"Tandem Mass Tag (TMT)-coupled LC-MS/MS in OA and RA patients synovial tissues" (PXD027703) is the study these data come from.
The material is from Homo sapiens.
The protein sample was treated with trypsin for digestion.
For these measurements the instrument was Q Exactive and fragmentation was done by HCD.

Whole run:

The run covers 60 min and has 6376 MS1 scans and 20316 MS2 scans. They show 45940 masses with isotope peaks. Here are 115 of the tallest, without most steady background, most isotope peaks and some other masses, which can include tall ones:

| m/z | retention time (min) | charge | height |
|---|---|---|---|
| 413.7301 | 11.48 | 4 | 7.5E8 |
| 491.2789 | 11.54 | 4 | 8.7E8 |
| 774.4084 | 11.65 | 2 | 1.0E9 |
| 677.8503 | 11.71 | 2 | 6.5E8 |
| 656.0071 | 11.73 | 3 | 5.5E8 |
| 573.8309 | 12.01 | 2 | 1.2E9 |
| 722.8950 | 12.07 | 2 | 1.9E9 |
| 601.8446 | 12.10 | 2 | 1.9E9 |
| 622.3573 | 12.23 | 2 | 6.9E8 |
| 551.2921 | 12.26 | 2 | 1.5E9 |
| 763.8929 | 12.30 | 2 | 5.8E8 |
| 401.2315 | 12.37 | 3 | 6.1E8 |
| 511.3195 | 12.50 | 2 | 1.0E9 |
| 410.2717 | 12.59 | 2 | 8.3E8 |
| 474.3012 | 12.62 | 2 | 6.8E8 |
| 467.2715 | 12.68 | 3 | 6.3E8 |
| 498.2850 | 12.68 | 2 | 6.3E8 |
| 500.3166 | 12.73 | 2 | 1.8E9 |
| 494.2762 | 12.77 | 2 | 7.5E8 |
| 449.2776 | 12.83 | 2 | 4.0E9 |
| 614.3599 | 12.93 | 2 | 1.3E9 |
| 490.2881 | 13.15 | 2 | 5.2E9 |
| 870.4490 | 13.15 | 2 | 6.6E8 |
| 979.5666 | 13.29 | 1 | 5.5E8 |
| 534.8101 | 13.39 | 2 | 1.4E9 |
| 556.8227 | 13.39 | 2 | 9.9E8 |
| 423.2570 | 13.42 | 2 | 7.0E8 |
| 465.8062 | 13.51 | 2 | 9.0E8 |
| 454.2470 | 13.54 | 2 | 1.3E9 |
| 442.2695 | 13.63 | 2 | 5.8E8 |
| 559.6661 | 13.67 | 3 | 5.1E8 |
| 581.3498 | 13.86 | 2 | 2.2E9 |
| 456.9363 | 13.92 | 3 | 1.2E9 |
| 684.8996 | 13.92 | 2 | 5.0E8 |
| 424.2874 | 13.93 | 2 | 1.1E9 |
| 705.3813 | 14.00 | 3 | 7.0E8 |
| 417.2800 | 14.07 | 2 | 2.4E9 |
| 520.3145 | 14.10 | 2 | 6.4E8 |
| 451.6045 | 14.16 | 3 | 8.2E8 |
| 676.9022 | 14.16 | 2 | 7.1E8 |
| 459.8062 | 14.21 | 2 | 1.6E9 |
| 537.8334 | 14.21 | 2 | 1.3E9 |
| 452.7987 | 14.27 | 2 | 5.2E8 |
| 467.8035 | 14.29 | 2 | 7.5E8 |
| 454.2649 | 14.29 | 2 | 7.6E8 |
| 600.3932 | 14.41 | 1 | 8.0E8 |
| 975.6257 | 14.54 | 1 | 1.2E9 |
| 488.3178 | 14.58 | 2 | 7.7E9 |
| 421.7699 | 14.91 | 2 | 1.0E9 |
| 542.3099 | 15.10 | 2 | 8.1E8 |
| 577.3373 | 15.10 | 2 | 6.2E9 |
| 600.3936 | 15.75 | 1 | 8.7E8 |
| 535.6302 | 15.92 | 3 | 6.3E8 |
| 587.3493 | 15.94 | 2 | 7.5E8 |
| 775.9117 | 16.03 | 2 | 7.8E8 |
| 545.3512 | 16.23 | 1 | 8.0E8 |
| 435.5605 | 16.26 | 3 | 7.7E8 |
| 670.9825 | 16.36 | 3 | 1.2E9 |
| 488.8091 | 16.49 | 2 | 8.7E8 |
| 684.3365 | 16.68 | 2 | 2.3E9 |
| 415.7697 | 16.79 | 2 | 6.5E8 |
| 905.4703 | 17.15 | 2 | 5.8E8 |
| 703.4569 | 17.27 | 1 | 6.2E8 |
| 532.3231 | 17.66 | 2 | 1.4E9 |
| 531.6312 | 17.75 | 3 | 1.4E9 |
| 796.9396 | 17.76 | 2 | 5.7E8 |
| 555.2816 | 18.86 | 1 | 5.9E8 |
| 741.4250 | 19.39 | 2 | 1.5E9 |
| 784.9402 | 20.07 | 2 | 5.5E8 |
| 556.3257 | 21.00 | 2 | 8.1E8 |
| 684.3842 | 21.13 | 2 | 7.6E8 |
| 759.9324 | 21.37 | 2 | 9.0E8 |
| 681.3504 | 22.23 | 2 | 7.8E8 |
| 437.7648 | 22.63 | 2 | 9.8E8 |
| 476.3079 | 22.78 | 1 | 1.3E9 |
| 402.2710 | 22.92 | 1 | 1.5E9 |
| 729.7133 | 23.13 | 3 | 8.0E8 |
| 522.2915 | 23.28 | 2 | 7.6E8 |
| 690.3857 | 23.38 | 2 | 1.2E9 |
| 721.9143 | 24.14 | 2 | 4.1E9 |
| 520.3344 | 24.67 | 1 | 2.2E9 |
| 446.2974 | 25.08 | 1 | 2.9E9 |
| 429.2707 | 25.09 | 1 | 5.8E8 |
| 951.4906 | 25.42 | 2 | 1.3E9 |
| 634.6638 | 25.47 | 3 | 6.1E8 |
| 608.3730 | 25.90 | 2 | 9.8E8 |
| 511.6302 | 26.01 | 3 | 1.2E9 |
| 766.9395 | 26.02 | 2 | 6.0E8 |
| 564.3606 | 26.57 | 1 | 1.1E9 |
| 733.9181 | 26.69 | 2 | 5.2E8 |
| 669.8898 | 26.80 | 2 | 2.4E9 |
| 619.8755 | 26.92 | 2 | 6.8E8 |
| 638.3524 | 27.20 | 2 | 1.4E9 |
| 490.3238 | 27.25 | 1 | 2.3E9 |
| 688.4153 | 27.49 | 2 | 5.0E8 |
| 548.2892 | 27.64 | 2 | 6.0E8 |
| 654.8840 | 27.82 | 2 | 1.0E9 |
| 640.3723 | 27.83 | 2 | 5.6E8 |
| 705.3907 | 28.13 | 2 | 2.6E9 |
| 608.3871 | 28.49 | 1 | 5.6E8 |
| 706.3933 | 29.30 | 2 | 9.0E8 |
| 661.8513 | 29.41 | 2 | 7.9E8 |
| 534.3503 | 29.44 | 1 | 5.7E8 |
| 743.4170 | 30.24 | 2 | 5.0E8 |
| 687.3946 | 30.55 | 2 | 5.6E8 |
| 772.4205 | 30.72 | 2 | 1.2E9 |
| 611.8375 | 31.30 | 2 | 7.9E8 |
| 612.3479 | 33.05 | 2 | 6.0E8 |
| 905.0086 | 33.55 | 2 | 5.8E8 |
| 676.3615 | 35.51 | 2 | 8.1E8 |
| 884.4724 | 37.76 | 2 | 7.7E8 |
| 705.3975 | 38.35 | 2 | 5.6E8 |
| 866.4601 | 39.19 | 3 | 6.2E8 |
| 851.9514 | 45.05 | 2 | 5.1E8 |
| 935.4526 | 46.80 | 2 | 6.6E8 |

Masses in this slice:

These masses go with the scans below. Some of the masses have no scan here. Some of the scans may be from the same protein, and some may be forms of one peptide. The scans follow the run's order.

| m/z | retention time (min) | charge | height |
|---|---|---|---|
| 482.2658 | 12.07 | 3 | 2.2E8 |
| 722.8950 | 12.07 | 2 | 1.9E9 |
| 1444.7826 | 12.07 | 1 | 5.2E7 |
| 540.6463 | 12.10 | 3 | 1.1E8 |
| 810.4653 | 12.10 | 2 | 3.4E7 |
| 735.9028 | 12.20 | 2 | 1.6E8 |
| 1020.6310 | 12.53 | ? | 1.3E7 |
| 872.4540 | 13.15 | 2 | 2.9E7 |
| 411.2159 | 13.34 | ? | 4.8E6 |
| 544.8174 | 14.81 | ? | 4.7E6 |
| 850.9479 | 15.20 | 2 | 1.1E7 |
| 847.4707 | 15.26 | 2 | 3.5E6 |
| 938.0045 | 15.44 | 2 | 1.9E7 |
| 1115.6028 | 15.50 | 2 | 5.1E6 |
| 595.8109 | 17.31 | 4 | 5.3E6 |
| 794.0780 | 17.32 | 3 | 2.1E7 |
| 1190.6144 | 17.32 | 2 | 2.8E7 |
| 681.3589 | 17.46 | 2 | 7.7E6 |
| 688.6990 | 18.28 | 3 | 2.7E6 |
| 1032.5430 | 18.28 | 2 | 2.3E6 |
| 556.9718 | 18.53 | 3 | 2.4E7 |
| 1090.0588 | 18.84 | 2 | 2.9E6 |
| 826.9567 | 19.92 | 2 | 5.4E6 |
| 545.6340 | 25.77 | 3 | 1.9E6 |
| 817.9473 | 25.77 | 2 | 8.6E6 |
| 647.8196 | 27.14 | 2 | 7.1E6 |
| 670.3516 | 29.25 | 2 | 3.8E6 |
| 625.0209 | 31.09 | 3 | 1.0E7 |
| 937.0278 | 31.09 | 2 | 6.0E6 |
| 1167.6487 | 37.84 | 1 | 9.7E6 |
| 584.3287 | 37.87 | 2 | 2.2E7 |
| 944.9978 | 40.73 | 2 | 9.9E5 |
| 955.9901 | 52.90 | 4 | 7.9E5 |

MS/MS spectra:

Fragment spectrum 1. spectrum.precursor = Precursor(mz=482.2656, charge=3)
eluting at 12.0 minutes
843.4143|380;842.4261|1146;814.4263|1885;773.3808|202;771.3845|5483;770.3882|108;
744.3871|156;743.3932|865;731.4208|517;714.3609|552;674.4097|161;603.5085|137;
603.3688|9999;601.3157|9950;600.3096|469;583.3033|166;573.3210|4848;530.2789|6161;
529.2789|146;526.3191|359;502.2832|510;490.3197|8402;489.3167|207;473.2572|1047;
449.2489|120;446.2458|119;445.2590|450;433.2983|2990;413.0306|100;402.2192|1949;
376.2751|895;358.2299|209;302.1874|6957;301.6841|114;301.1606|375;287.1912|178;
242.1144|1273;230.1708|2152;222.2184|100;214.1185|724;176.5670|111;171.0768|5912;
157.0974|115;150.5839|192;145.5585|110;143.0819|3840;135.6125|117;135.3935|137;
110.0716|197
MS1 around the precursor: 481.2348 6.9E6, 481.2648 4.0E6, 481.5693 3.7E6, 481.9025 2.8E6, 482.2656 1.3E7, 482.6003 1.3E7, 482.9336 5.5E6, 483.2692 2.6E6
Peptide: (+229.16)-GDAGAP(+15.99)GAP(+15.99)GGK(+229.16) (probable)
From: Collagen alpha-1(III) chain (COL3A1, P02461)
Ion assignments: 603.3688 is y4, 601.3157 is b5, 490.3197 is y3, 302.1874 is y4++, 530.2789 is b4, 171.0768 is internal P(+15.99)G, 771.3845 is b7, 573.3210 is a5, 143.0819 is internal P(+15.99)G-CO, 433.2983 is y2, 230.1708 is cleaved tag, 402.2192 is b2, 814.4263 is a8, 242.1144 is internal GAP(+15.99), 842.4261 is b8, 473.2572 is b3, 376.2751 is y1, 743.3932 is a7, 714.3609 is b6, 731.4208 is y6, 502.2832 is a4, 445.2590 is a3, 287.1912 is b1, 583.3033 is b5-H2O, 674.4097 is y5

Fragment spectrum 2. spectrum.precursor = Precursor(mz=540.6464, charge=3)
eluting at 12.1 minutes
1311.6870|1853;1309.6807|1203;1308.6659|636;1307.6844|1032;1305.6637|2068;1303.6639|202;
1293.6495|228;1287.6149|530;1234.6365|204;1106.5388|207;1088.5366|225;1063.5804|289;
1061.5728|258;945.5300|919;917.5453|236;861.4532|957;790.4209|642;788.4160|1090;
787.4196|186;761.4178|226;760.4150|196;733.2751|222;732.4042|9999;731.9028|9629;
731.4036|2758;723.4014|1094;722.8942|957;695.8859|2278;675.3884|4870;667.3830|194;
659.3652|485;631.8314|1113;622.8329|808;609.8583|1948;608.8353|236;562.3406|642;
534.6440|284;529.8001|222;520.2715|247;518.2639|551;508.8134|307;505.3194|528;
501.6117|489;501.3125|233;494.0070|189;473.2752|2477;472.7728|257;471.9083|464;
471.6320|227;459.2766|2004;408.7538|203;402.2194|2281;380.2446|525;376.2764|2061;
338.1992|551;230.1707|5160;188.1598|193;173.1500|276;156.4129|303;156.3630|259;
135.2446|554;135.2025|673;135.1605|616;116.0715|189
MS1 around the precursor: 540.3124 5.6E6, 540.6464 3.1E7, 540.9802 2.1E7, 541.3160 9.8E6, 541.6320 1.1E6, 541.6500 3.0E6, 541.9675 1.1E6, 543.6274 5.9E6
Peptide: (+229.16)-GDK(+229.16)GNQGEK(+229.16) (probable)
From: Collagen alpha-1(XXI) chain (COL21A1, Q96P44)
Ion assignments: 230.1707 is cleaved tag, 402.2194 is b2, 376.2764 is y1, 609.8583 is y7++, 861.4532 is y6, 622.8329 is b8++, 562.3406 is y3, 505.3194 is y2, 380.2446 is b3++, 534.6440 is p-H2O+++, 529.8001 is b6++, 408.7538 is b4++, 667.3830 is y8++, 787.4196 is y5-NH3

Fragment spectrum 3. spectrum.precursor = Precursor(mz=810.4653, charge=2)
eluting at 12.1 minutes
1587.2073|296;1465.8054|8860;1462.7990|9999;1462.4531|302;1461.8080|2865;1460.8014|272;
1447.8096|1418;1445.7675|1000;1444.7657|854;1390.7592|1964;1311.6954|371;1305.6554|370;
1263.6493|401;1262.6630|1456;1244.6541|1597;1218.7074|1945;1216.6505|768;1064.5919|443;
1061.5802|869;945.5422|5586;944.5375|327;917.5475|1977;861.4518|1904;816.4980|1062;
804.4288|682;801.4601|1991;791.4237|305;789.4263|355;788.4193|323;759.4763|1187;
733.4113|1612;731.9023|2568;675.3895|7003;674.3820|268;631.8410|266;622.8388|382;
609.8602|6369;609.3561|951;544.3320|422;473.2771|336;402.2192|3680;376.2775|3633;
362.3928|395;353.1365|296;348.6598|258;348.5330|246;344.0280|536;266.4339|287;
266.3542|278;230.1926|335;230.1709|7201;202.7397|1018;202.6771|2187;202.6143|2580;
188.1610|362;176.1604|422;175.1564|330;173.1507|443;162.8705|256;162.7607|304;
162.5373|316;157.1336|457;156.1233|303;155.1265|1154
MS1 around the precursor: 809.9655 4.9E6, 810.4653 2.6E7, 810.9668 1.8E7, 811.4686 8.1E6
Same neutral mass as scan 2, at another charge and at about the same time. The peaks in common include that scan's b2, b8++, y1, y6 and y7++.
Peptide: (+229.16)-GDK(+229.16)GNQGEK(+229.16) (probable)
From: Collagen alpha-1(XXI) chain (COL21A1, Q96P44)
Ion assignments: 230.1709 is cleaved tag, 609.8602 is y7++, 402.2192 is b2, 376.2775 is y1, 801.4601 is p-H2O++, 1218.7074 is y7, 861.4518 is y6, 1244.6541 is b8, 759.4763 is b3, 816.4980 is b4, 804.4288 is y5, 544.3320 is y3-H2O, 622.8388 is b8++

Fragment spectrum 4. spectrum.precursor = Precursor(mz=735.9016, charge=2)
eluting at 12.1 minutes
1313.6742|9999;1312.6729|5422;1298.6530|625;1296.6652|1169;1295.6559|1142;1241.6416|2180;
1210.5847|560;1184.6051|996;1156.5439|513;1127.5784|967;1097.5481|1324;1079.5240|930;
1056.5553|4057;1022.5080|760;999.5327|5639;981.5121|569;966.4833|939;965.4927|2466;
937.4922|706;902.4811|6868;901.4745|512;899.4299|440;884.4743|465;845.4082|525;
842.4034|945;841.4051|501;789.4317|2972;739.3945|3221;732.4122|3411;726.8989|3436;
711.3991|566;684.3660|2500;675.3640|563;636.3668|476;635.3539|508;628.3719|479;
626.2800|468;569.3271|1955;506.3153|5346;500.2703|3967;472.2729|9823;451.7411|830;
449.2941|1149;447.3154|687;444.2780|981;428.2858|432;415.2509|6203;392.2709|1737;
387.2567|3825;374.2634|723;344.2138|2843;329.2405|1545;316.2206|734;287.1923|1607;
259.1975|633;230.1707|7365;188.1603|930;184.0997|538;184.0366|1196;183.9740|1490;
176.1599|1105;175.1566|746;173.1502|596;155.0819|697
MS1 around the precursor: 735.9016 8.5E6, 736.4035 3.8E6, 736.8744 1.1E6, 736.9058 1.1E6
Peptide: no confident match

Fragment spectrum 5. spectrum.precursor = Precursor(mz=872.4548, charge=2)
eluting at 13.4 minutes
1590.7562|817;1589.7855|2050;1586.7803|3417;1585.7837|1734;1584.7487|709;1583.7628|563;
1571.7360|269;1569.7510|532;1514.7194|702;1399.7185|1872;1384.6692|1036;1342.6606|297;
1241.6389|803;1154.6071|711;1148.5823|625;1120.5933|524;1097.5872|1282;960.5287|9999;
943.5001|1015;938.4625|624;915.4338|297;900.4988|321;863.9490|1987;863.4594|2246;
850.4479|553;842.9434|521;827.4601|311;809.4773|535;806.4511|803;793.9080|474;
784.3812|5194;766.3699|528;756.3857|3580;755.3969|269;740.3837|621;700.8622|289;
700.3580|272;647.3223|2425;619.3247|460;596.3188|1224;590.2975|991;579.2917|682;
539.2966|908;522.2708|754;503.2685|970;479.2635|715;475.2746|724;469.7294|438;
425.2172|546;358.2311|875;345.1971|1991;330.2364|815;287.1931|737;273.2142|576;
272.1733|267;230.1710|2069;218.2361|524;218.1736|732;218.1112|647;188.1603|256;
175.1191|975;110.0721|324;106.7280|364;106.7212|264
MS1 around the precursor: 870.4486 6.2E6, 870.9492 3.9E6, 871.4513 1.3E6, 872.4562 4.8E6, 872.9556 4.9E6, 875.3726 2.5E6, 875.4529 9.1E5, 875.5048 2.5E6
Peptide: (+229.16)-DGTSGHPGPIGPP(+15.99)GPR (likely)
From: Collagen alpha-1(III) chain (COL3A1, P02461), if the peptide is right
Ion assignments: 960.5287 is y10, 784.3812 is b6, 756.3857 is a6, 647.3223 is b5, 230.1710 is cleaved tag, 345.1971 is b1, 863.9490 is p-NH3++, 1399.7185 is y15, 1097.5872 is y11, 596.3188 is y6, 943.5001 is y10-NH3, 590.2975 is b4, 175.1191 is y1, 503.2685 is b3, 539.2966 is y5, 806.4511 is y8, 1241.6389 is y13, 522.2708 is y5-NH3, 475.2746 is a3, 1154.6071 is y12, 579.2917 is y6-NH3, 1148.5823 is b10, 938.4625 is b8, 425.2172 is y4-NH3, 766.3699 is b6-H2O, 1120.5933 is a10, 619.3247 is a5, 469.7294 is b8++, 110.0721 is immonium H, 700.8622 is y15++ isotope, 700.3580 is y15++, 272.1733 is y2

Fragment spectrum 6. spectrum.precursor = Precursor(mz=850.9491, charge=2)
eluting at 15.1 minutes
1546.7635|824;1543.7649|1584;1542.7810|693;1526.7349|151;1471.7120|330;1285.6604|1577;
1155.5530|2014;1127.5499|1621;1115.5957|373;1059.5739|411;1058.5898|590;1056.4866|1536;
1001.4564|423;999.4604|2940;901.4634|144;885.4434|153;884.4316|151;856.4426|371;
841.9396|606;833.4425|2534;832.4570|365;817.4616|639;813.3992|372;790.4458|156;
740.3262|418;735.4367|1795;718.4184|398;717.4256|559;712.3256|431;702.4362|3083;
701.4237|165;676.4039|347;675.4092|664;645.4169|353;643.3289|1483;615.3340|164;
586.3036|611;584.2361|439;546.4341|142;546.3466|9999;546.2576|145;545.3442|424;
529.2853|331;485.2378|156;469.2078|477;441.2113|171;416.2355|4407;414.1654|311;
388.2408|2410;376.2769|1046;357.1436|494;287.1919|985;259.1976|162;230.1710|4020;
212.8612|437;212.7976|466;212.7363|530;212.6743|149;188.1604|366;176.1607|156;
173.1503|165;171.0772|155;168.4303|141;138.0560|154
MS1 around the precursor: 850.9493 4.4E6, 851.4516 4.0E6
Peptide: (+229.16)-GEP(+15.99)GGP(+15.99)GADGVP(+15.99)GK(+229.16) (likely)
From: Collagen alpha-1(III) chain (COL3A1, P02461), if the peptide is right
Ion assignments: 546.3466 is y3, 416.2355 is b2, 230.1710 is cleaved tag, 702.4362 is y5, 999.4604 is b9, 388.2408 is a2, 1155.5530 is b11, 1127.5499 is a11, 1285.6604 is y12, 1056.4866 is b10, 643.3289 is b5, 376.2769 is y1, 287.1919 is b1, 817.4616 is y6, 586.3036 is b4, 841.9396 is p-H2O++, 357.1436 is internal EP(+15.99)GG, 469.2078 is internal P(+15.99)GGP(+15.99)GA, 1115.5957 is y10, 813.3992 is b7, 856.4426 is a8, 645.4169 is y4, 529.2853 is b3, 414.1654 is internal P(+15.99)GADG, 615.3340 is a5, 259.1976 is a1, 171.0772 is internal P(+15.99)G, 884.4316 is b8

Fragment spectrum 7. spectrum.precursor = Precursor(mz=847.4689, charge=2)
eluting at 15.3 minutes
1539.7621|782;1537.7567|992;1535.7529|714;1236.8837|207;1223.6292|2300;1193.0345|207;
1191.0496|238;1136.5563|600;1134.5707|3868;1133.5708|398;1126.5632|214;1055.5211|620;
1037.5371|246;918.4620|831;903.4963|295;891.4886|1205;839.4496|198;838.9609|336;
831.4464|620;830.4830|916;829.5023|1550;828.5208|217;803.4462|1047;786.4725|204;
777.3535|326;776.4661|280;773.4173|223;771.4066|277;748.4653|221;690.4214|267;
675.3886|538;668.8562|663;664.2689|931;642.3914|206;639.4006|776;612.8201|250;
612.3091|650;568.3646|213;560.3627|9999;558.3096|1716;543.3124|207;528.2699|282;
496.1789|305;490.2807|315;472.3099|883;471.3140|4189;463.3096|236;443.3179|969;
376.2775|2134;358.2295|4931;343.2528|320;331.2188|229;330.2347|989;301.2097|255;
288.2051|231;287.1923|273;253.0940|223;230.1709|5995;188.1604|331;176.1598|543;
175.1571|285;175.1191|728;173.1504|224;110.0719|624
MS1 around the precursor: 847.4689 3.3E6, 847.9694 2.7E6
Peptide: (+229.16)-QLPAHDQDPSK(+229.16) (confident)
From: Testin (TES, Q9UGI8)
Ion assignments: 560.3627 is y3, 230.1709 is cleaved tag, 358.2295 is b1, 471.3140 is b2, 1134.5707 is b8, 1223.6292 is y9, 376.2775 is y1, 891.4886 is b6, 803.4462 is y5, 330.2347 is a1, 443.3179 is a2, 664.2689 is internal PAHDQD, 918.4620 is y6, 639.4006 is b4, 668.8562 is y10++, 612.3091 is y9++, 110.0719 is immonium H, 1055.5211 is y7, 675.3886 is y4, 838.9609 is p-NH3++, 496.1789 is internal HDQD, 528.2699 is y7++, 776.4661 is b5, 1037.5371 is y7-H2O, 463.3096 is y2, 253.0940 is internal HD, 748.4653 is a5, 1126.5632 is y8, 568.3646 is b3

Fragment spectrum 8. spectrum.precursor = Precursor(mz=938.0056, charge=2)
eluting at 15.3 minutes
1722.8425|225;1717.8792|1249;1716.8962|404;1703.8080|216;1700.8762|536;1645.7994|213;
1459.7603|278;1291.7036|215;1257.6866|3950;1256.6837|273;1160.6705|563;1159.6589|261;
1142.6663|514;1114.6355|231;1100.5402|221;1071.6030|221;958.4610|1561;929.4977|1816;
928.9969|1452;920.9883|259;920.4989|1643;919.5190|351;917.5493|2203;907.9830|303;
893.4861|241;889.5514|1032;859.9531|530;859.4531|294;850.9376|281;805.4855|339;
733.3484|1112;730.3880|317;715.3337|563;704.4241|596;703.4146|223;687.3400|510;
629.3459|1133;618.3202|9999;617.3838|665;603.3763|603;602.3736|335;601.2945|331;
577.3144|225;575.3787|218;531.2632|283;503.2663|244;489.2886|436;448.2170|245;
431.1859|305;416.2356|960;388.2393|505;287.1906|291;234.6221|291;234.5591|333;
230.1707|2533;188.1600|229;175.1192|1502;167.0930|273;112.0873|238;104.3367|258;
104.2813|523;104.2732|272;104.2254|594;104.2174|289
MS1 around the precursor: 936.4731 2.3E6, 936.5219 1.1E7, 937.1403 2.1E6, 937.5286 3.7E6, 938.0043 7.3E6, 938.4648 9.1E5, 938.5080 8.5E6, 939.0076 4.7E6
Peptide: (+229.16)-GESGK(+229.16)PGAN(+0.98)GLSGER (confident)
From: Collagen alpha-1(III) chain (COL3A1, P02461)
Ion assignments: 618.3202 is y6, 1257.6866 is b9, 230.1707 is cleaved tag, 917.5493 is b5, 929.4977 is p-NH3++, 958.4610 is y10, 175.1192 is y1, 928.9969 is p-H2O++, 629.3459 is b9++, 733.3484 is y7, 889.5514 is a5, 416.2356 is b2, 715.3337 is y7-H2O, 1700.8762 is b14, 1142.6663 is b8, 388.2393 is a2, 601.2945 is y6-NH3, 730.3880 is y13++, 431.1859 is y4-NH3, 287.1906 is b1, 850.9376 is b14++, 1459.7603 is y13, 448.2170 is y4, 503.2663 is b3, 112.0873 is immonium R-NH3, 1071.6030 is b7

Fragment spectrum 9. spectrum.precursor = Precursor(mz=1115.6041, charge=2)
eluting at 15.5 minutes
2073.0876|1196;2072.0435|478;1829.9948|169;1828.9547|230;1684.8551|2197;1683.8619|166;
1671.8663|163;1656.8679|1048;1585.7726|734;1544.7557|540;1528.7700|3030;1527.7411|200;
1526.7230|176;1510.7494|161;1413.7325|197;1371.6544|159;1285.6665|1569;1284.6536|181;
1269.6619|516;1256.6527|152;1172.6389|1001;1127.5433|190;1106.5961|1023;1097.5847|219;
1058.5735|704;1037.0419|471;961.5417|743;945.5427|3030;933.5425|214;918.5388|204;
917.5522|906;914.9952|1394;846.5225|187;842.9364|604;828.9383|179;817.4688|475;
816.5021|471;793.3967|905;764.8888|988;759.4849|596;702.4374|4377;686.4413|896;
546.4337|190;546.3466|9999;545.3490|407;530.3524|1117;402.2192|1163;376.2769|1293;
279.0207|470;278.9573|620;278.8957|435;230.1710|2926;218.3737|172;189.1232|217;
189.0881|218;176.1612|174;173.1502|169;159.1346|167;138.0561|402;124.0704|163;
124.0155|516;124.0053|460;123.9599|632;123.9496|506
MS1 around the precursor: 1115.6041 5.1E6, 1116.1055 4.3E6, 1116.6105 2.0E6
Peptide: (+229.16)-GDK(+229.16)GEP(+15.99)GGP(+15.99)GADGVP(+15.99)GK(+229.16) (likely)
From: Collagen alpha-1(III) chain (COL3A1, P02461), if the peptide is right
Ion assignments: 546.3466 is y3, 702.4374 is y5, 945.5427 is b5, 1528.7700 is b12, 230.1710 is cleaved tag, 1684.8551 is b14, 1285.6665 is b9, 914.9952 is y15++, 376.2769 is y1, 402.2192 is b2, 1656.8679 is a14, 1106.5961 is p-H2O++, 1172.6389 is b8, 764.8888 is b12++, 917.5522 is a5, 793.3967 is b13++, 1585.7726 is b13, 842.9364 is b14++, 759.4849 is b3, 817.4688 is y6, 816.5021 is b4, 1097.5847 is b7-H2O, 1413.7325 is b11, 1510.7494 is b12-H2O

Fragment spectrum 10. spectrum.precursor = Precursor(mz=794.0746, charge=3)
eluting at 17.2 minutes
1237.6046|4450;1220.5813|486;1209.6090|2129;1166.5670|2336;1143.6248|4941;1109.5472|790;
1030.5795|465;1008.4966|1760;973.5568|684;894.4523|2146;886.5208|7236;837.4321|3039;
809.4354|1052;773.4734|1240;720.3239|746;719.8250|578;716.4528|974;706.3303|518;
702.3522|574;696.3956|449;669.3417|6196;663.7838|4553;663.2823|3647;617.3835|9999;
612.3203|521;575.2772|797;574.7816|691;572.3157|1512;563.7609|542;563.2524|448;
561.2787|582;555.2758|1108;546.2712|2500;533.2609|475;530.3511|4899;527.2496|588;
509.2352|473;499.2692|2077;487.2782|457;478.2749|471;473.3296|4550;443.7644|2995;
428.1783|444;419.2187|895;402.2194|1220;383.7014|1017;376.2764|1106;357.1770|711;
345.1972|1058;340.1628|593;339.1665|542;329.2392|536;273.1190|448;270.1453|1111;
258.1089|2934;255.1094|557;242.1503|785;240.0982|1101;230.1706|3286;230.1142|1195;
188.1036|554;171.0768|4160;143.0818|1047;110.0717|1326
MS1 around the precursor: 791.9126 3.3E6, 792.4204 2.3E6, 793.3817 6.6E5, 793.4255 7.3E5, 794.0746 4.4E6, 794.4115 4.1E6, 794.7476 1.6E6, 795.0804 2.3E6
Peptide: (+229.16)-DGPP(+15.99)GPAGNTGAP(+15.99)GSP(+15.99)GVSGPK(+229.16) (probable)
From: Collagen alpha-1(III) chain (COL3A1, P02461)
Ion assignments: 617.3835 is y4, 886.5208 is y7, 669.3417 is b5, 1143.6248 is y10, 530.3511 is y3, 473.3296 is y2, 1237.6046 is b12, 171.0768 is internal P(+15.99)G, 230.1706 is cleaved tag, 837.4321 is b7, 443.7644 is y7++, 258.1089 is internal P(+15.99)GS, 1166.5670 is b11, 894.4523 is b8, 1209.6090 is a12, 499.2692 is b3, 1008.4966 is b9, 572.3157 is y10++, 773.4734 is y6, 402.2194 is b2, 230.1142 is internal TGA, 270.1453 is internal P(+15.99)GV, 376.2764 is y1, 240.0982 is internal P(+15.99)GS-H2O, 345.1972 is b1, 809.4354 is a7, 143.0818 is internal P(+15.99)G-CO, 716.4528 is y5, 1109.5472 is b10, 357.1770 is internal SP(+15.99)GV, 973.5568 is y8, 340.1628 is internal PAGN, 527.2496 is internal P(+15.99)GSP(+15.99)GV, 255.1094 is internal GNT-H2O, 339.1665 is internal P(+15.99)GPA, 612.3203 is b4, 1220.5813 is b12-NH3, 478.2749 is y8-H2O++, 1030.5795 is y9, 487.2782 is y8++, 273.1190 is internal GNT, 428.1783 is internal P(+15.99)GSP(+15.99)G

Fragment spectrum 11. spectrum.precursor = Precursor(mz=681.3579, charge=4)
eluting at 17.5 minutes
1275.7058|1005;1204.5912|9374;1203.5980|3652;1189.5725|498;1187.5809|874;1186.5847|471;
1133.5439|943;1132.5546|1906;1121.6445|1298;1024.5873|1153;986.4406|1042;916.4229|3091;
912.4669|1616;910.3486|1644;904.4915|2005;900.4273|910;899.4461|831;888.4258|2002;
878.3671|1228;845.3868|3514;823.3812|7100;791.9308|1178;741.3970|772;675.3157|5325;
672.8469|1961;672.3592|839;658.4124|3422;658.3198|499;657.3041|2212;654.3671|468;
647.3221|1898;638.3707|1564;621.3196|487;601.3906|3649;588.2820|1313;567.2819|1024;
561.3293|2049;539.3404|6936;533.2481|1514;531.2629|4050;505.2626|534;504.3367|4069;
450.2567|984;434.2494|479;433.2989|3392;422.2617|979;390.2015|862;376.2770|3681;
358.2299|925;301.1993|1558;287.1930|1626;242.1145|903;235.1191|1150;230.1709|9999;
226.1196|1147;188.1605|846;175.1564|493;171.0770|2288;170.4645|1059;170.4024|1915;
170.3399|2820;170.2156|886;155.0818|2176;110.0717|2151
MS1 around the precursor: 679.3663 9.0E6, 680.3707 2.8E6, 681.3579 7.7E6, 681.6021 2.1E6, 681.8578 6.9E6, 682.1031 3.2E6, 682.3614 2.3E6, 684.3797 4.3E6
Peptide: (+229.16)-GENGSPGAP(+15.99)GAP(+15.99)GHPGPP(+15.99)GPVGPAGK(+229.16) (unlikely); or (+229.16)-GENGSP(+15.99)GAPGAP(+15.99)GHPGPP(+15.99)GPVGPAGK(+229.16) (unlikely)
From: Collagen alpha-1(III) chain (COL3A1, P02461), if the peptide is right
Ion assignments for the first candidate: 230.1709 is cleaved tag, 504.3367 is y3, 376.2770 is y1, 601.3906 is y4, 658.4124 is y5, 433.2989 is y2, 657.3041 is b5-NH3, 110.0717 is immonium H, 561.3293 is y10++, 287.1930 is b1, 638.3707 is y12++, 301.1993 is y4++, 1121.6445 is y10, 791.9308 is y15++, 1024.5873 is y9, 226.1196 is internal PGA, 242.1145 is internal GSP, 899.4461 is b8

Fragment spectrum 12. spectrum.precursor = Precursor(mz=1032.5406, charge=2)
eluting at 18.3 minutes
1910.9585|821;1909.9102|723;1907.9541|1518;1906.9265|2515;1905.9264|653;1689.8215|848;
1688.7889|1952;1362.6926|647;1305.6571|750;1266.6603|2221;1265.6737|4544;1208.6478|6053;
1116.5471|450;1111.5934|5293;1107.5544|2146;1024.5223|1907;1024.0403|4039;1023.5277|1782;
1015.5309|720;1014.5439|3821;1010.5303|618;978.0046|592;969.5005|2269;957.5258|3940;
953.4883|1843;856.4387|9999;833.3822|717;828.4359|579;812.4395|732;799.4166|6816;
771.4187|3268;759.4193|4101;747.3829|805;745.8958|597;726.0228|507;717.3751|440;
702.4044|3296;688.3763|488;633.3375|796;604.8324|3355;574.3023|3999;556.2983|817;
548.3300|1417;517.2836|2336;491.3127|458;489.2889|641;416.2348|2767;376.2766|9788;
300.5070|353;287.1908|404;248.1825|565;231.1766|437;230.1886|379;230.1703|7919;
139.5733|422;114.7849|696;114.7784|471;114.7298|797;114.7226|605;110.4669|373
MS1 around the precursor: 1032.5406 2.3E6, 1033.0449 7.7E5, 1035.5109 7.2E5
Peptide: (+229.16)-GETGPQGPPGPTGPGGDK(+229.16) (confident)
From: Collagen alpha-1(III) chain (COL3A1, P02461)
Ion assignments: 856.4387 is b7, 376.2766 is y1, 230.1703 is cleaved tag, 799.4166 is b6, 1208.6478 is y11, 1111.5934 is y10, 1265.6737 is y12, 759.4193 is y6, 1024.0403 is p-NH3++, 574.3023 is b4, 957.5258 is y8, 1014.5439 is y9, 604.8324 is y11++, 702.4044 is y5, 771.4187 is a6, 416.2348 is b2, 517.2836 is b3, 1107.5544 is b10, 1688.7889 is b17, 953.4883 is b8, 1023.5277 is p-H2O++, 548.3300 is y3, 556.2983 is y10++, 633.3375 is y12++, 1305.6571 is b12, 1362.6926 is b13, 489.2889 is a3, 745.8958 is y14++, 287.1908 is b1

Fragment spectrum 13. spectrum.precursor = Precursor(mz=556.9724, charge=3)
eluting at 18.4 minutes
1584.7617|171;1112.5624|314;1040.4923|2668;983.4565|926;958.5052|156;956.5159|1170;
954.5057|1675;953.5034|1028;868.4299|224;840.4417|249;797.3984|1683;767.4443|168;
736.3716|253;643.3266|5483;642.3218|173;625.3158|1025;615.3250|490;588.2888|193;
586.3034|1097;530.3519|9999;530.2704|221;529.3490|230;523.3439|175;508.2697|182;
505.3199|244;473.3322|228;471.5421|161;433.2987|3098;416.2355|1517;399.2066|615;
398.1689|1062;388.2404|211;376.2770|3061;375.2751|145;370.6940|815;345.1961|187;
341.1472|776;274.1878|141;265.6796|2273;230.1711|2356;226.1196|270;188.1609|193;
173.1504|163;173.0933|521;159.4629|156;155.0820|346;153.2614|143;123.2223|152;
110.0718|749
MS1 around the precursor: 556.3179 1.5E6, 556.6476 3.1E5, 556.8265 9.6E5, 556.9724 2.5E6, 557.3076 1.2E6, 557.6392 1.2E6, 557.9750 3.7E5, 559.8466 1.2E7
Peptide: (+229.16)-GEP(+15.99)GGPGADGVPGK(+229.16) (likely)
From: Collagen alpha-1(III) chain (COL3A1, P02461), if the peptide is right
Ion assignments: 530.3519 is y3, 643.3266 is b5, 433.2987 is y2, 376.2770 is y1, 1040.4923 is b10, 230.1711 is cleaved tag, 265.6796 is y3++, 797.3984 is b7, 416.2355 is b2, 586.3034 is b4, 398.1689 is internal PGADG, 625.3158 is b5-H2O, 341.1472 is internal PGAD, 155.0820 is internal GP, 226.1196 is internal PGA, 388.2404 is a2

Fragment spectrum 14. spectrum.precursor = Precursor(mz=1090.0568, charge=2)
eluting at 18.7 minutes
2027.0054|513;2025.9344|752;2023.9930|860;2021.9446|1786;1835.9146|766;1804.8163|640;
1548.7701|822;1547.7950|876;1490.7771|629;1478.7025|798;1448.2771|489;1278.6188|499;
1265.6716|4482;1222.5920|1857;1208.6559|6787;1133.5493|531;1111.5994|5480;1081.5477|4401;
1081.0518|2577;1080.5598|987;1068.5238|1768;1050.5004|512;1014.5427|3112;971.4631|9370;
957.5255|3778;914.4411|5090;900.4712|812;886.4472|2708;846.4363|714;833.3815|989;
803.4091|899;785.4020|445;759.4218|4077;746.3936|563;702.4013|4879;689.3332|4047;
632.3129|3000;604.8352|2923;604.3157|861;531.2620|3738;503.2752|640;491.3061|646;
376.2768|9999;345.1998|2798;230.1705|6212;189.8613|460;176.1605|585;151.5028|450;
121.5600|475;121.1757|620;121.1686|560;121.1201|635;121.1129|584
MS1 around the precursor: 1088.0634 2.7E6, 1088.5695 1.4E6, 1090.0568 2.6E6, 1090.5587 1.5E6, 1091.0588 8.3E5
Compared with scan 12, this peptide measures about 115.03 Da heavier. Recurring here: that scan's y5, y6, y8, y9, y10, y11, y11++ and y12. Shifted by that mass: that scan's b2 to 531.2620 (b3 here), b3 to 632.3129 (b4 here), b4 to 689.3332 (b5 here), b6 to 914.4411 (b7 here), b7 to 971.4631 (b8 here).
Peptide: (+229.16)-N(+0.98)GETGPQGPPGPTGPGGDK(+229.16) (confident)
From: Collagen alpha-1(III) chain (COL3A1, P02461)
Ion assignments: 376.2768 is y1, 971.4631 is b8, 1208.6559 is y11, 230.1705 is cleaved tag, 1111.5994 is y10, 914.4411 is b7, 702.4013 is y5, 1265.6716 is y12, 1081.5477 is p-NH3++, 759.4218 is y6, 689.3332 is b5, 957.5255 is y8, 531.2620 is b3, 1014.5427 is y9, 632.3129 is b4, 604.8352 is y11++, 345.1998 is b1, 886.4472 is a7, 1081.0518 is p-H2O++, 1222.5920 is b11, 1068.5238 is b9, 1547.7950 is y15, 604.3157 is a4, 491.3061 is y2, 503.2752 is a3, 1490.7771 is y14, 1050.5004 is b9-H2O

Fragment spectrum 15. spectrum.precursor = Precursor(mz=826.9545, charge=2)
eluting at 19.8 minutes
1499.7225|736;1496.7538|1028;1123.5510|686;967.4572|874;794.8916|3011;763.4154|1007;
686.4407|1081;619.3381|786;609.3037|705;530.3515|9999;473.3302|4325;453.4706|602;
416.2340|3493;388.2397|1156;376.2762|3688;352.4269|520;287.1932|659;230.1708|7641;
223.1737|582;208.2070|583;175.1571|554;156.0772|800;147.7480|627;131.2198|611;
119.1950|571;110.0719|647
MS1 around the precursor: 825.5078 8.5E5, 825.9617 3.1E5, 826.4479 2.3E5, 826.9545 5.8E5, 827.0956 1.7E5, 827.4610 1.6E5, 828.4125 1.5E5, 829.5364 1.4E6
Peptide: (+229.16)-GEPGGPGADGVPGK(+229.16) (probable)
From: Collagen alpha-1(III) chain (COL3A1, P02461)
Ion assignments: 530.3515 is y3, 230.1708 is cleaved tag, 376.2762 is y1, 416.2340 is b2, 388.2397 is a2, 686.4407 is y5, 967.4572 is b9, 619.3381 is y12++, 1123.5510 is b11, 287.1932 is b1

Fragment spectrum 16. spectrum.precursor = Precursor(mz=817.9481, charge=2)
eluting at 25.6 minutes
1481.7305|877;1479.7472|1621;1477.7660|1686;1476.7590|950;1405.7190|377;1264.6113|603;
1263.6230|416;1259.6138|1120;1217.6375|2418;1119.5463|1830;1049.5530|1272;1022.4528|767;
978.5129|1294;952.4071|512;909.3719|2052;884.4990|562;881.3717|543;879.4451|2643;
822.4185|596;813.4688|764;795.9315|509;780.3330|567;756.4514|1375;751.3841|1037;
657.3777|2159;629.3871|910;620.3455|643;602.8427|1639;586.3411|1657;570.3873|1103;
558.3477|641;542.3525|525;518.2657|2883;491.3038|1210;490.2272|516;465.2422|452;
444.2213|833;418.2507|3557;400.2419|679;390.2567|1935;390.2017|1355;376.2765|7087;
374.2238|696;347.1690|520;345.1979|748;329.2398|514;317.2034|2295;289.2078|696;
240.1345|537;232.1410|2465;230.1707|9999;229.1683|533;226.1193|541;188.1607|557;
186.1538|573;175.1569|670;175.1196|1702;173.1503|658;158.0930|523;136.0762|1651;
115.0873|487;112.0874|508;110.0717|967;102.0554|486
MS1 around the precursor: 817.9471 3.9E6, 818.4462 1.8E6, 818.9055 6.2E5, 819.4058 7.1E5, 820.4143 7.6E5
Peptide: (+229.16)-STPAAVGAMEDK(+229.16) (confident)
From: Testin (TES, Q9UGI8)
Ion assignments: 230.1707 is cleaved tag, 376.2765 is y1, 418.2507 is b2, 879.4451 is y6, 1217.6375 is y10, 317.2034 is b1, 657.3777 is b5, 390.2567 is a2, 586.3411 is b4, 756.4514 is b6, 978.5129 is y7, 1049.5530 is y8, 491.3038 is y2, 1259.6138 is b11, 751.3841 is y4, 629.3871 is a5, 813.4688 is b7, 289.2078 is a1, 400.2419 is b2-H2O, 620.3455 is y3, 558.3477 is a4, 822.4185 is y5, 884.4990 is b8, 240.1345 is internal PAA, 102.0554 is immonium E

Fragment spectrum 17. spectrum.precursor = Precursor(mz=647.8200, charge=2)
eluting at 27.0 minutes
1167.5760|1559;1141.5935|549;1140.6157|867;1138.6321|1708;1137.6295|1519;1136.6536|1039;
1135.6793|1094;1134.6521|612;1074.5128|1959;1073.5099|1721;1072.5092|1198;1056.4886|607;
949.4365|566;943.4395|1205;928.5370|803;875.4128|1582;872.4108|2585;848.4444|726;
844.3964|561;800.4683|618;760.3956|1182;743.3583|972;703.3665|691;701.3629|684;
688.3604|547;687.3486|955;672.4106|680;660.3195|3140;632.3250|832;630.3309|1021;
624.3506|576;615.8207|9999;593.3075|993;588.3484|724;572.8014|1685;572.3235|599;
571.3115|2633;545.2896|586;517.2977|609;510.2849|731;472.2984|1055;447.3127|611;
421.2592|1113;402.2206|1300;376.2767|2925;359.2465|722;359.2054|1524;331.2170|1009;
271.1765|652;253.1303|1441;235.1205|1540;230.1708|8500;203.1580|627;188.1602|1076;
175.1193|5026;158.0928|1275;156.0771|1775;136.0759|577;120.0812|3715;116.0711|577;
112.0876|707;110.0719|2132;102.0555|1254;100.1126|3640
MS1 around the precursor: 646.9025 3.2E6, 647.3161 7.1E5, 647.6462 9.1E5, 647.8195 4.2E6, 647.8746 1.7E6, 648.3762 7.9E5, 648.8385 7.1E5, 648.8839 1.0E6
Peptide: (+229.16)-EWDM(+15.99)EALR (probable)
From: Cytoskeleton-associated protein 4 (CKAP4, Q07065)
Ion assignments: 615.8207 is p-CH4SO++, 230.1708 is cleaved tag, 175.1193 is y1, 660.3195 is b3, 158.0928 is y1-NH3, 102.0555 is immonium E, 943.4395 is b6-CH4SO, 331.2170 is a1, 743.3583 is b4-CH4SO, 632.3250 is a3, 359.2465 is y3, 112.0876 is immonium R-NH3, 271.1765 is y2-NH3, 517.2977 is a2, 545.2896 is b2

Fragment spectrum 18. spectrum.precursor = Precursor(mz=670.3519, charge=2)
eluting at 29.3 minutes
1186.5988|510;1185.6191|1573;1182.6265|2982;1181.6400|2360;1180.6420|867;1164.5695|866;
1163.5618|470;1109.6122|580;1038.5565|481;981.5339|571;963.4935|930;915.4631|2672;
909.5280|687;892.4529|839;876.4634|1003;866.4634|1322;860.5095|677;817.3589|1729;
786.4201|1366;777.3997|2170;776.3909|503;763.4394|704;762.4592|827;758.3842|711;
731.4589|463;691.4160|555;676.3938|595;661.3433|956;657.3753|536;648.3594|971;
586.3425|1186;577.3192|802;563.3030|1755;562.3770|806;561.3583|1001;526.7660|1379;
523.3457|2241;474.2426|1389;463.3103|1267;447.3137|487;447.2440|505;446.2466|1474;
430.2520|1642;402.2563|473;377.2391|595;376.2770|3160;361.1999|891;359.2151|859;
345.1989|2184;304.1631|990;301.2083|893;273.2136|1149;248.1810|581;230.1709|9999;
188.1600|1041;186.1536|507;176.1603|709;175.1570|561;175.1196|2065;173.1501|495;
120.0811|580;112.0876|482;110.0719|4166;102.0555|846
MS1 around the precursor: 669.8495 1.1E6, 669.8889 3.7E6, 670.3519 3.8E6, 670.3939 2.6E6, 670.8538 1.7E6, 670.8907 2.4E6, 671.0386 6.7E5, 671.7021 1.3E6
Peptide: (+229.16)-DEPMDFK(+229.16) (probable)
From: Collagen alpha-1(III) chain (COL3A1, P02461)
Ion assignments: 230.1709 is cleaved tag, 376.2770 is y1, 523.3457 is y2, 345.1989 is b1, 817.3589 is b5, 446.2466 is a2, 474.2426 is b2, 866.4634 is y5, 661.3433 is p-H2O++, 102.0555 is immonium E, 120.0811 is immonium F

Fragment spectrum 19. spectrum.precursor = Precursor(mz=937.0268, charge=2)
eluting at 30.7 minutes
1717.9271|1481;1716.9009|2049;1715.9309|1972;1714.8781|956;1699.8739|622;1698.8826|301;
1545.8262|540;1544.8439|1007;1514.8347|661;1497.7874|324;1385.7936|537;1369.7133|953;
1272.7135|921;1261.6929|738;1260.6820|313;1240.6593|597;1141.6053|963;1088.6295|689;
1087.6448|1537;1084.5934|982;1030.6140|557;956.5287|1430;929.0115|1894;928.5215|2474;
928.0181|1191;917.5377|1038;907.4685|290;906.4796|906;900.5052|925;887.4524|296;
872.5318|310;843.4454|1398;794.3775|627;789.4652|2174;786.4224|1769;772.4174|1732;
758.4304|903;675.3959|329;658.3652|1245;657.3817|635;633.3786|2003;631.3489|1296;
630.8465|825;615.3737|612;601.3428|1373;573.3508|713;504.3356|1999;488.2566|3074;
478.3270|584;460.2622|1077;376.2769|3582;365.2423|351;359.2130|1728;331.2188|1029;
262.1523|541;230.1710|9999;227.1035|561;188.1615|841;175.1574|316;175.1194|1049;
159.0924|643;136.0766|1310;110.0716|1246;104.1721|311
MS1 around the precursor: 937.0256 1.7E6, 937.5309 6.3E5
Peptide: (+229.16)-EELGQGLQGVEQK(+229.16) (confident)
From: Cytoskeleton-associated protein 4 (CKAP4, Q07065)
Ion assignments: 230.1710 is cleaved tag, 376.2769 is y1, 488.2566 is b2, 928.5215 is p-NH3++, 789.4652 is y5, 633.3786 is y3, 504.3356 is y2, 786.4224 is b5, 359.2130 is b1, 1087.6448 is y8, 956.5287 is b7, 843.4454 is b6, 601.3428 is b3, 658.3652 is b4, 928.0181 is p-H2O++, 460.2622 is a2, 917.5377 is y6, 331.2188 is a1, 1084.5934 is b8, 1141.6053 is b9, 1369.7133 is b11, 900.5052 is y6-NH3, 1272.7135 is y10, 758.4304 is a5, 573.3508 is a3, 1514.8347 is y12, 615.3737 is y3-H2O, 1240.6593 is b10, 1030.6140 is y7, 1385.7936 is y11, 1497.7874 is b12

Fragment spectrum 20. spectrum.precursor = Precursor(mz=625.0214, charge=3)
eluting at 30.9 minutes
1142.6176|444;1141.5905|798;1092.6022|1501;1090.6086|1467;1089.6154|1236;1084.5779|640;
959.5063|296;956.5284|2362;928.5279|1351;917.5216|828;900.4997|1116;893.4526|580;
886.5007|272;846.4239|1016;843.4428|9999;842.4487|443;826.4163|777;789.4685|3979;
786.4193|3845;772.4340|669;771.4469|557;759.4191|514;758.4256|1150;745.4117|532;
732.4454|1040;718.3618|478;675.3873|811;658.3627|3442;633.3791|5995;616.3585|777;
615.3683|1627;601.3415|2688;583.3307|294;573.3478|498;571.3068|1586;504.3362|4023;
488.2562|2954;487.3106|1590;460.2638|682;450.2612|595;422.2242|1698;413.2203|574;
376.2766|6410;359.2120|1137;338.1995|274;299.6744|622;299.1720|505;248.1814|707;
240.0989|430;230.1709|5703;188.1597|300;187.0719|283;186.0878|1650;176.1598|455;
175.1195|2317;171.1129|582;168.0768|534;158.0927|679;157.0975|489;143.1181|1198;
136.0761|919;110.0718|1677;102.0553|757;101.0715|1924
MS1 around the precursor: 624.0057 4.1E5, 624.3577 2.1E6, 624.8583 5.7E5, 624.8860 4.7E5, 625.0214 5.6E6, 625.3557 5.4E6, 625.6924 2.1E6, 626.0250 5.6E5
Same neutral mass as scan 19, at another charge and at about the same time. The peaks in common include scan 19's b6, b7, b8, y1, y2, y3, y5 and y6.
Peptide: (+229.16)-EELGQGLQGVEQK(+229.16) (confident)
From: Cytoskeleton-associated protein 4 (CKAP4, Q07065)
Ion assignments: 843.4428 is b6, 376.2766 is y1, 633.3791 is y3, 230.1709 is cleaved tag, 504.3362 is y2, 789.4685 is y5, 786.4193 is b5, 658.3627 is b4, 488.2562 is b2, 601.3415 is b3, 956.5284 is b7, 101.0715 is immonium Q, 186.0878 is internal GQ, 615.3683 is y3-H2O, 487.3106 is y2-NH3, 928.5279 is a7, 143.1181 is internal LG-CO, 758.4256 is a5, 359.2120 is b1, 900.4997 is y6-NH3, 732.4454 is y4, 917.5216 is y6, 826.4163 is b6-NH3, 102.0553 is immonium E, 460.2638 is a2, 158.0927 is internal GQ-CO, 1084.5779 is b8, 450.2612 is y6-H2O++, 171.1129 is internal LG, 299.1720 is internal LGQ, 573.3478 is a3, 157.0975 is internal GV, 583.3307 is b3-H2O

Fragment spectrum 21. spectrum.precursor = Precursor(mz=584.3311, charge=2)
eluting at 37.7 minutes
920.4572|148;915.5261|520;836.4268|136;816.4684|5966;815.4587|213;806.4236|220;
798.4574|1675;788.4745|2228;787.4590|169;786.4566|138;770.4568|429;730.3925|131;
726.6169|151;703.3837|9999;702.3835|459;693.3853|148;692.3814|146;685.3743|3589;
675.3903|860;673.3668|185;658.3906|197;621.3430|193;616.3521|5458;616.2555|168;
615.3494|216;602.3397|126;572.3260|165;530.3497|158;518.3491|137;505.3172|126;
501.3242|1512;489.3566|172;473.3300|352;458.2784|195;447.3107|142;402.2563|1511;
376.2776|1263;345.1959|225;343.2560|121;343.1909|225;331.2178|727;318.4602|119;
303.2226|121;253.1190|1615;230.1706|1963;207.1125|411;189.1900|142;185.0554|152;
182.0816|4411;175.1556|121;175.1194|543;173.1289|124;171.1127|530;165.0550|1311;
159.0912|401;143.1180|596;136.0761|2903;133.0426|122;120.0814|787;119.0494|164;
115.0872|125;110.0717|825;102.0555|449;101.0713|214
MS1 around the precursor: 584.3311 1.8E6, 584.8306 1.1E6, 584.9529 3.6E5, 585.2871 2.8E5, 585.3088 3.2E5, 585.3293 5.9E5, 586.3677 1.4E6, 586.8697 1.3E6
Peptide: (+229.16)-TAVDSLVAY (confident)
From: Cytoskeleton-associated protein 4 (CKAP4, Q07065)
Ion assignments: 703.3837 is b5, 816.4684 is b6, 616.3521 is b4, 182.0816 is y1, 685.3743 is b5-H2O, 136.0761 is immonium Y, 788.4745 is a6, 230.1706 is cleaved tag, 798.4574 is b6-H2O, 253.1190 is y2, 501.3242 is b3, 402.2563 is b2, 675.3903 is a5, 331.2178 is b1, 143.1180 is internal AV-CO, 171.1127 is internal AV, 473.3300 is a3, 303.2226 is a1

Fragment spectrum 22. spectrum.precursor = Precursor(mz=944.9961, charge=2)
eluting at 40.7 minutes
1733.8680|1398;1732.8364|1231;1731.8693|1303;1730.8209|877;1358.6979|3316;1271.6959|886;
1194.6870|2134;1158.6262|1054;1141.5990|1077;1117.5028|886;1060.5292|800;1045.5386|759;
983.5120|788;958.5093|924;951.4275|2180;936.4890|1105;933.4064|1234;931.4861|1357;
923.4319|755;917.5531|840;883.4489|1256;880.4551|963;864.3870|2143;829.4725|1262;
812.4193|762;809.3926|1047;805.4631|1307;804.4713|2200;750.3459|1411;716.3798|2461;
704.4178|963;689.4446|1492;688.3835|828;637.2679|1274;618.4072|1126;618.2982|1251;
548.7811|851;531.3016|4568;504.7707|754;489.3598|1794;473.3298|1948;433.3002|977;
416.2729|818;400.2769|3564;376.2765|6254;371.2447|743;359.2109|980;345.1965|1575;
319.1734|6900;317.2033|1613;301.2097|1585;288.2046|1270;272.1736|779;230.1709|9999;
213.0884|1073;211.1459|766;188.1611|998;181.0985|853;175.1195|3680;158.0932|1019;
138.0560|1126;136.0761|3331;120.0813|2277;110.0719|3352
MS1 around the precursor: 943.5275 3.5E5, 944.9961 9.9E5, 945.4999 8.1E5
Peptide: (+229.16)-SVN(+0.98)GQIESLISPDGSR (confident)
From: Collagen alpha-1(III) chain (COL3A1, P02461)
Ion assignments: 230.1709 is cleaved tag, 319.1734 is y3, 531.3016 is b3, 175.1195 is y1, 1358.6979 is y13, 716.3798 is b5, 317.2033 is b1, 931.4861 is y9, 829.4725 is b6, 936.4890 is p-NH3++, 1141.5990 is b9-NH3, 1158.6262 is b9, 158.0932 is y1-NH3, 958.5093 is b7, 1271.6959 is b10, 688.3835 is a5, 416.2729 is b2, 1060.5292 is y10, 1045.5386 is b8

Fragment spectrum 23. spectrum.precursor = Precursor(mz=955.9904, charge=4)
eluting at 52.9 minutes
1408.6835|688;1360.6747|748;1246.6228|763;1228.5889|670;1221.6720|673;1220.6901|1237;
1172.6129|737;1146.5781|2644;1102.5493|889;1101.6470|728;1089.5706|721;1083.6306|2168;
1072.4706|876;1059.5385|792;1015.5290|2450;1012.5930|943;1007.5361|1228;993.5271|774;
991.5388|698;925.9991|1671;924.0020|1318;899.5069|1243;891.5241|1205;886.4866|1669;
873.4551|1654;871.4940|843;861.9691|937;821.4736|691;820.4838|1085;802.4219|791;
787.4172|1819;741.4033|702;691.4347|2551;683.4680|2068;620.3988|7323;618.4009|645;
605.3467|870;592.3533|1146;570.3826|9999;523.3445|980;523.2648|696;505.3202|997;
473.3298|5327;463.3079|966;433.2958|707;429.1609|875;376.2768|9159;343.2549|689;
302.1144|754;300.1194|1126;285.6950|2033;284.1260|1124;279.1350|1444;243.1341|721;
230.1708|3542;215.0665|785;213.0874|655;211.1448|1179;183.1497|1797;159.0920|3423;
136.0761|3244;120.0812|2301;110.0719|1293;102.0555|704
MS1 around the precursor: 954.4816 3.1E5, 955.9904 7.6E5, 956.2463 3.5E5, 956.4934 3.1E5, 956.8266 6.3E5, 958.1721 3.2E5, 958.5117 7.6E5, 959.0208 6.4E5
Peptide: (+229.16)-IEVEQALAHPYLEQYYDPSDEPIAEAPFK(+229.16) (confident)
From: Mitogen-activated protein kinase 1 (MAPK1, P28482)
Ion assignments: 376.2768 is y1, 620.3988 is y3, 230.1708 is cleaved tag, 136.0761 is immonium Y, 1146.5781 is b17++, 691.4347 is y4, 120.0812 is immonium F, 1083.6306 is b8, 183.1497 is internal PI-CO, 925.9991 is b14++, 110.0719 is immonium H, 899.5069 is b6, 1220.6901 is b9, 1007.5361 is b15++, 891.5241 is y6, 211.1448 is internal PI, 300.1194 is internal DPS, 820.4838 is y5, 523.3445 is y2, 1012.5930 is b7, 861.9691 is b13++, 429.1609 is internal PSDE, 1101.6470 is y8, 243.1341 is internal LE, 102.0555 is immonium E, 343.2549 is b1, 213.0874 is internal DP

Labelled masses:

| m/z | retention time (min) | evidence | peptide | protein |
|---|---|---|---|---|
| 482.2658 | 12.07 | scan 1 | (+229.16)-GDAGAP(+15.99)GAP(+15.99)GGK(+229.16) | COL3A1 |
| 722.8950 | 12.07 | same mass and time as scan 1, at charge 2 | (+229.16)-GDAGAP(+15.99)GAP(+15.99)GGK(+229.16) | COL3A1 |
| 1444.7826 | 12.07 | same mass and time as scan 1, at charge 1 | (+229.16)-GDAGAP(+15.99)GAP(+15.99)GGK(+229.16) | COL3A1 |
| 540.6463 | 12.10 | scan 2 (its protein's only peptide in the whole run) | (+229.16)-GDK(+229.16)GNQGEK(+229.16) | COL21A1 (rests on one peptide) |
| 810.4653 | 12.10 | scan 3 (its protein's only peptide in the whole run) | (+229.16)-GDK(+229.16)GNQGEK(+229.16) | COL21A1 (rests on one peptide) |
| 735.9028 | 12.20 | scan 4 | unknown | - |
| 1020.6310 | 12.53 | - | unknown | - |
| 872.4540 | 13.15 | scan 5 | (+229.16)-DGTSGHPGPIGPP(+15.99)GPR (uncertain) | COL3A1, if the peptide is right |
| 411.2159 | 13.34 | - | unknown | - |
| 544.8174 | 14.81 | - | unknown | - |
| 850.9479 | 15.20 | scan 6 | (+229.16)-GEP(+15.99)GGP(+15.99)GADGVP(+15.99)GK(+229.16) (uncertain) | COL3A1, if the peptide is right |
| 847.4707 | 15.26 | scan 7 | (+229.16)-QLPAHDQDPSK(+229.16) | TES |
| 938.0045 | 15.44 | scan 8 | (+229.16)-GESGK(+229.16)PGAN(+0.98)GLSGER | COL3A1 |
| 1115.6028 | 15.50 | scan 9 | (+229.16)-GDK(+229.16)GEP(+15.99)GGP(+15.99)GADGVP(+15.99)GK(+229.16) (uncertain) | COL3A1, if the peptide is right |
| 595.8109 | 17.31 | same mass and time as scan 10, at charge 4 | (+229.16)-DGPP(+15.99)GPAGNTGAP(+15.99)GSP(+15.99)GVSGPK(+229.16) | COL3A1 |
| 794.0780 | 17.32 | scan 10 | (+229.16)-DGPP(+15.99)GPAGNTGAP(+15.99)GSP(+15.99)GVSGPK(+229.16) | COL3A1 |
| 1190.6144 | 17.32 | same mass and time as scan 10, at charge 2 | (+229.16)-DGPP(+15.99)GPAGNTGAP(+15.99)GSP(+15.99)GVSGPK(+229.16) | COL3A1 |
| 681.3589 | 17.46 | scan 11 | (+229.16)-GENGSPGAP(+15.99)GAP(+15.99)GHPGPP(+15.99)GPVGPAGK(+229.16) (only a guess) | COL3A1, if the peptide is right |
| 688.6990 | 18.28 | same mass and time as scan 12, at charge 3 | (+229.16)-GETGPQGPPGPTGPGGDK(+229.16) | COL3A1 |
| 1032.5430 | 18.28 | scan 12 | (+229.16)-GETGPQGPPGPTGPGGDK(+229.16) | COL3A1 |
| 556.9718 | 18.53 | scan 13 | (+229.16)-GEP(+15.99)GGPGADGVPGK(+229.16) (uncertain) | COL3A1, if the peptide is right |
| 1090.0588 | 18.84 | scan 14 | (+229.16)-N(+0.98)GETGPQGPPGPTGPGGDK(+229.16) | COL3A1 |
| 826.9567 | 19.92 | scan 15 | (+229.16)-GEPGGPGADGVPGK(+229.16) | COL3A1 |
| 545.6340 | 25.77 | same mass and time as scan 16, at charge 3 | (+229.16)-STPAAVGAMEDK(+229.16) | TES |
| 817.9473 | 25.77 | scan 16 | (+229.16)-STPAAVGAMEDK(+229.16) | TES |
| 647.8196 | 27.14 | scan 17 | (+229.16)-EWDM(+15.99)EALR | CKAP4 |
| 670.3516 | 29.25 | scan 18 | (+229.16)-DEPMDFK(+229.16) | COL3A1 |
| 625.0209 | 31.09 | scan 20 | (+229.16)-EELGQGLQGVEQK(+229.16) | CKAP4 |
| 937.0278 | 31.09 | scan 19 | (+229.16)-EELGQGLQGVEQK(+229.16) | CKAP4 |
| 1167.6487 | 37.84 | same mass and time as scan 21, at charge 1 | (+229.16)-TAVDSLVAY | CKAP4 |
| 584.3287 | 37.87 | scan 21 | (+229.16)-TAVDSLVAY | CKAP4 |
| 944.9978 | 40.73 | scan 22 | (+229.16)-SVN(+0.98)GQIESLISPDGSR | COL3A1 |
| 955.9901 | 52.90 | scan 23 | (+229.16)-IEVEQALAHPYLEQYYDPSDEPIAEAPFK(+229.16) | MAPK1 |

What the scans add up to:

- Scans 1, 8, 10, 12, 14, 15, 18 and 22: 8 peptides of Collagen alpha-1(III) chain (COL3A1, P02461). These scans cover residues 611-629, 663-674, 744-757, 902-923, 978-992, 1222-1228 and 1240-1255 of its 1466 residues. Scans 5, 6, 9, 11 and 13 may belong here too.
- Scans 7 and 16: 2 peptides of Testin (TES, Q9UGI8). These scans cover residues 153-163 and 214-225 of its 421 residues.
- Scans 17, 19, 20 and 21: 3 peptides of Cytoskeleton-associated protein 4 (CKAP4, Q07065). These scans cover residues 149-161, 304-311 and 555-563 of its 602 residues.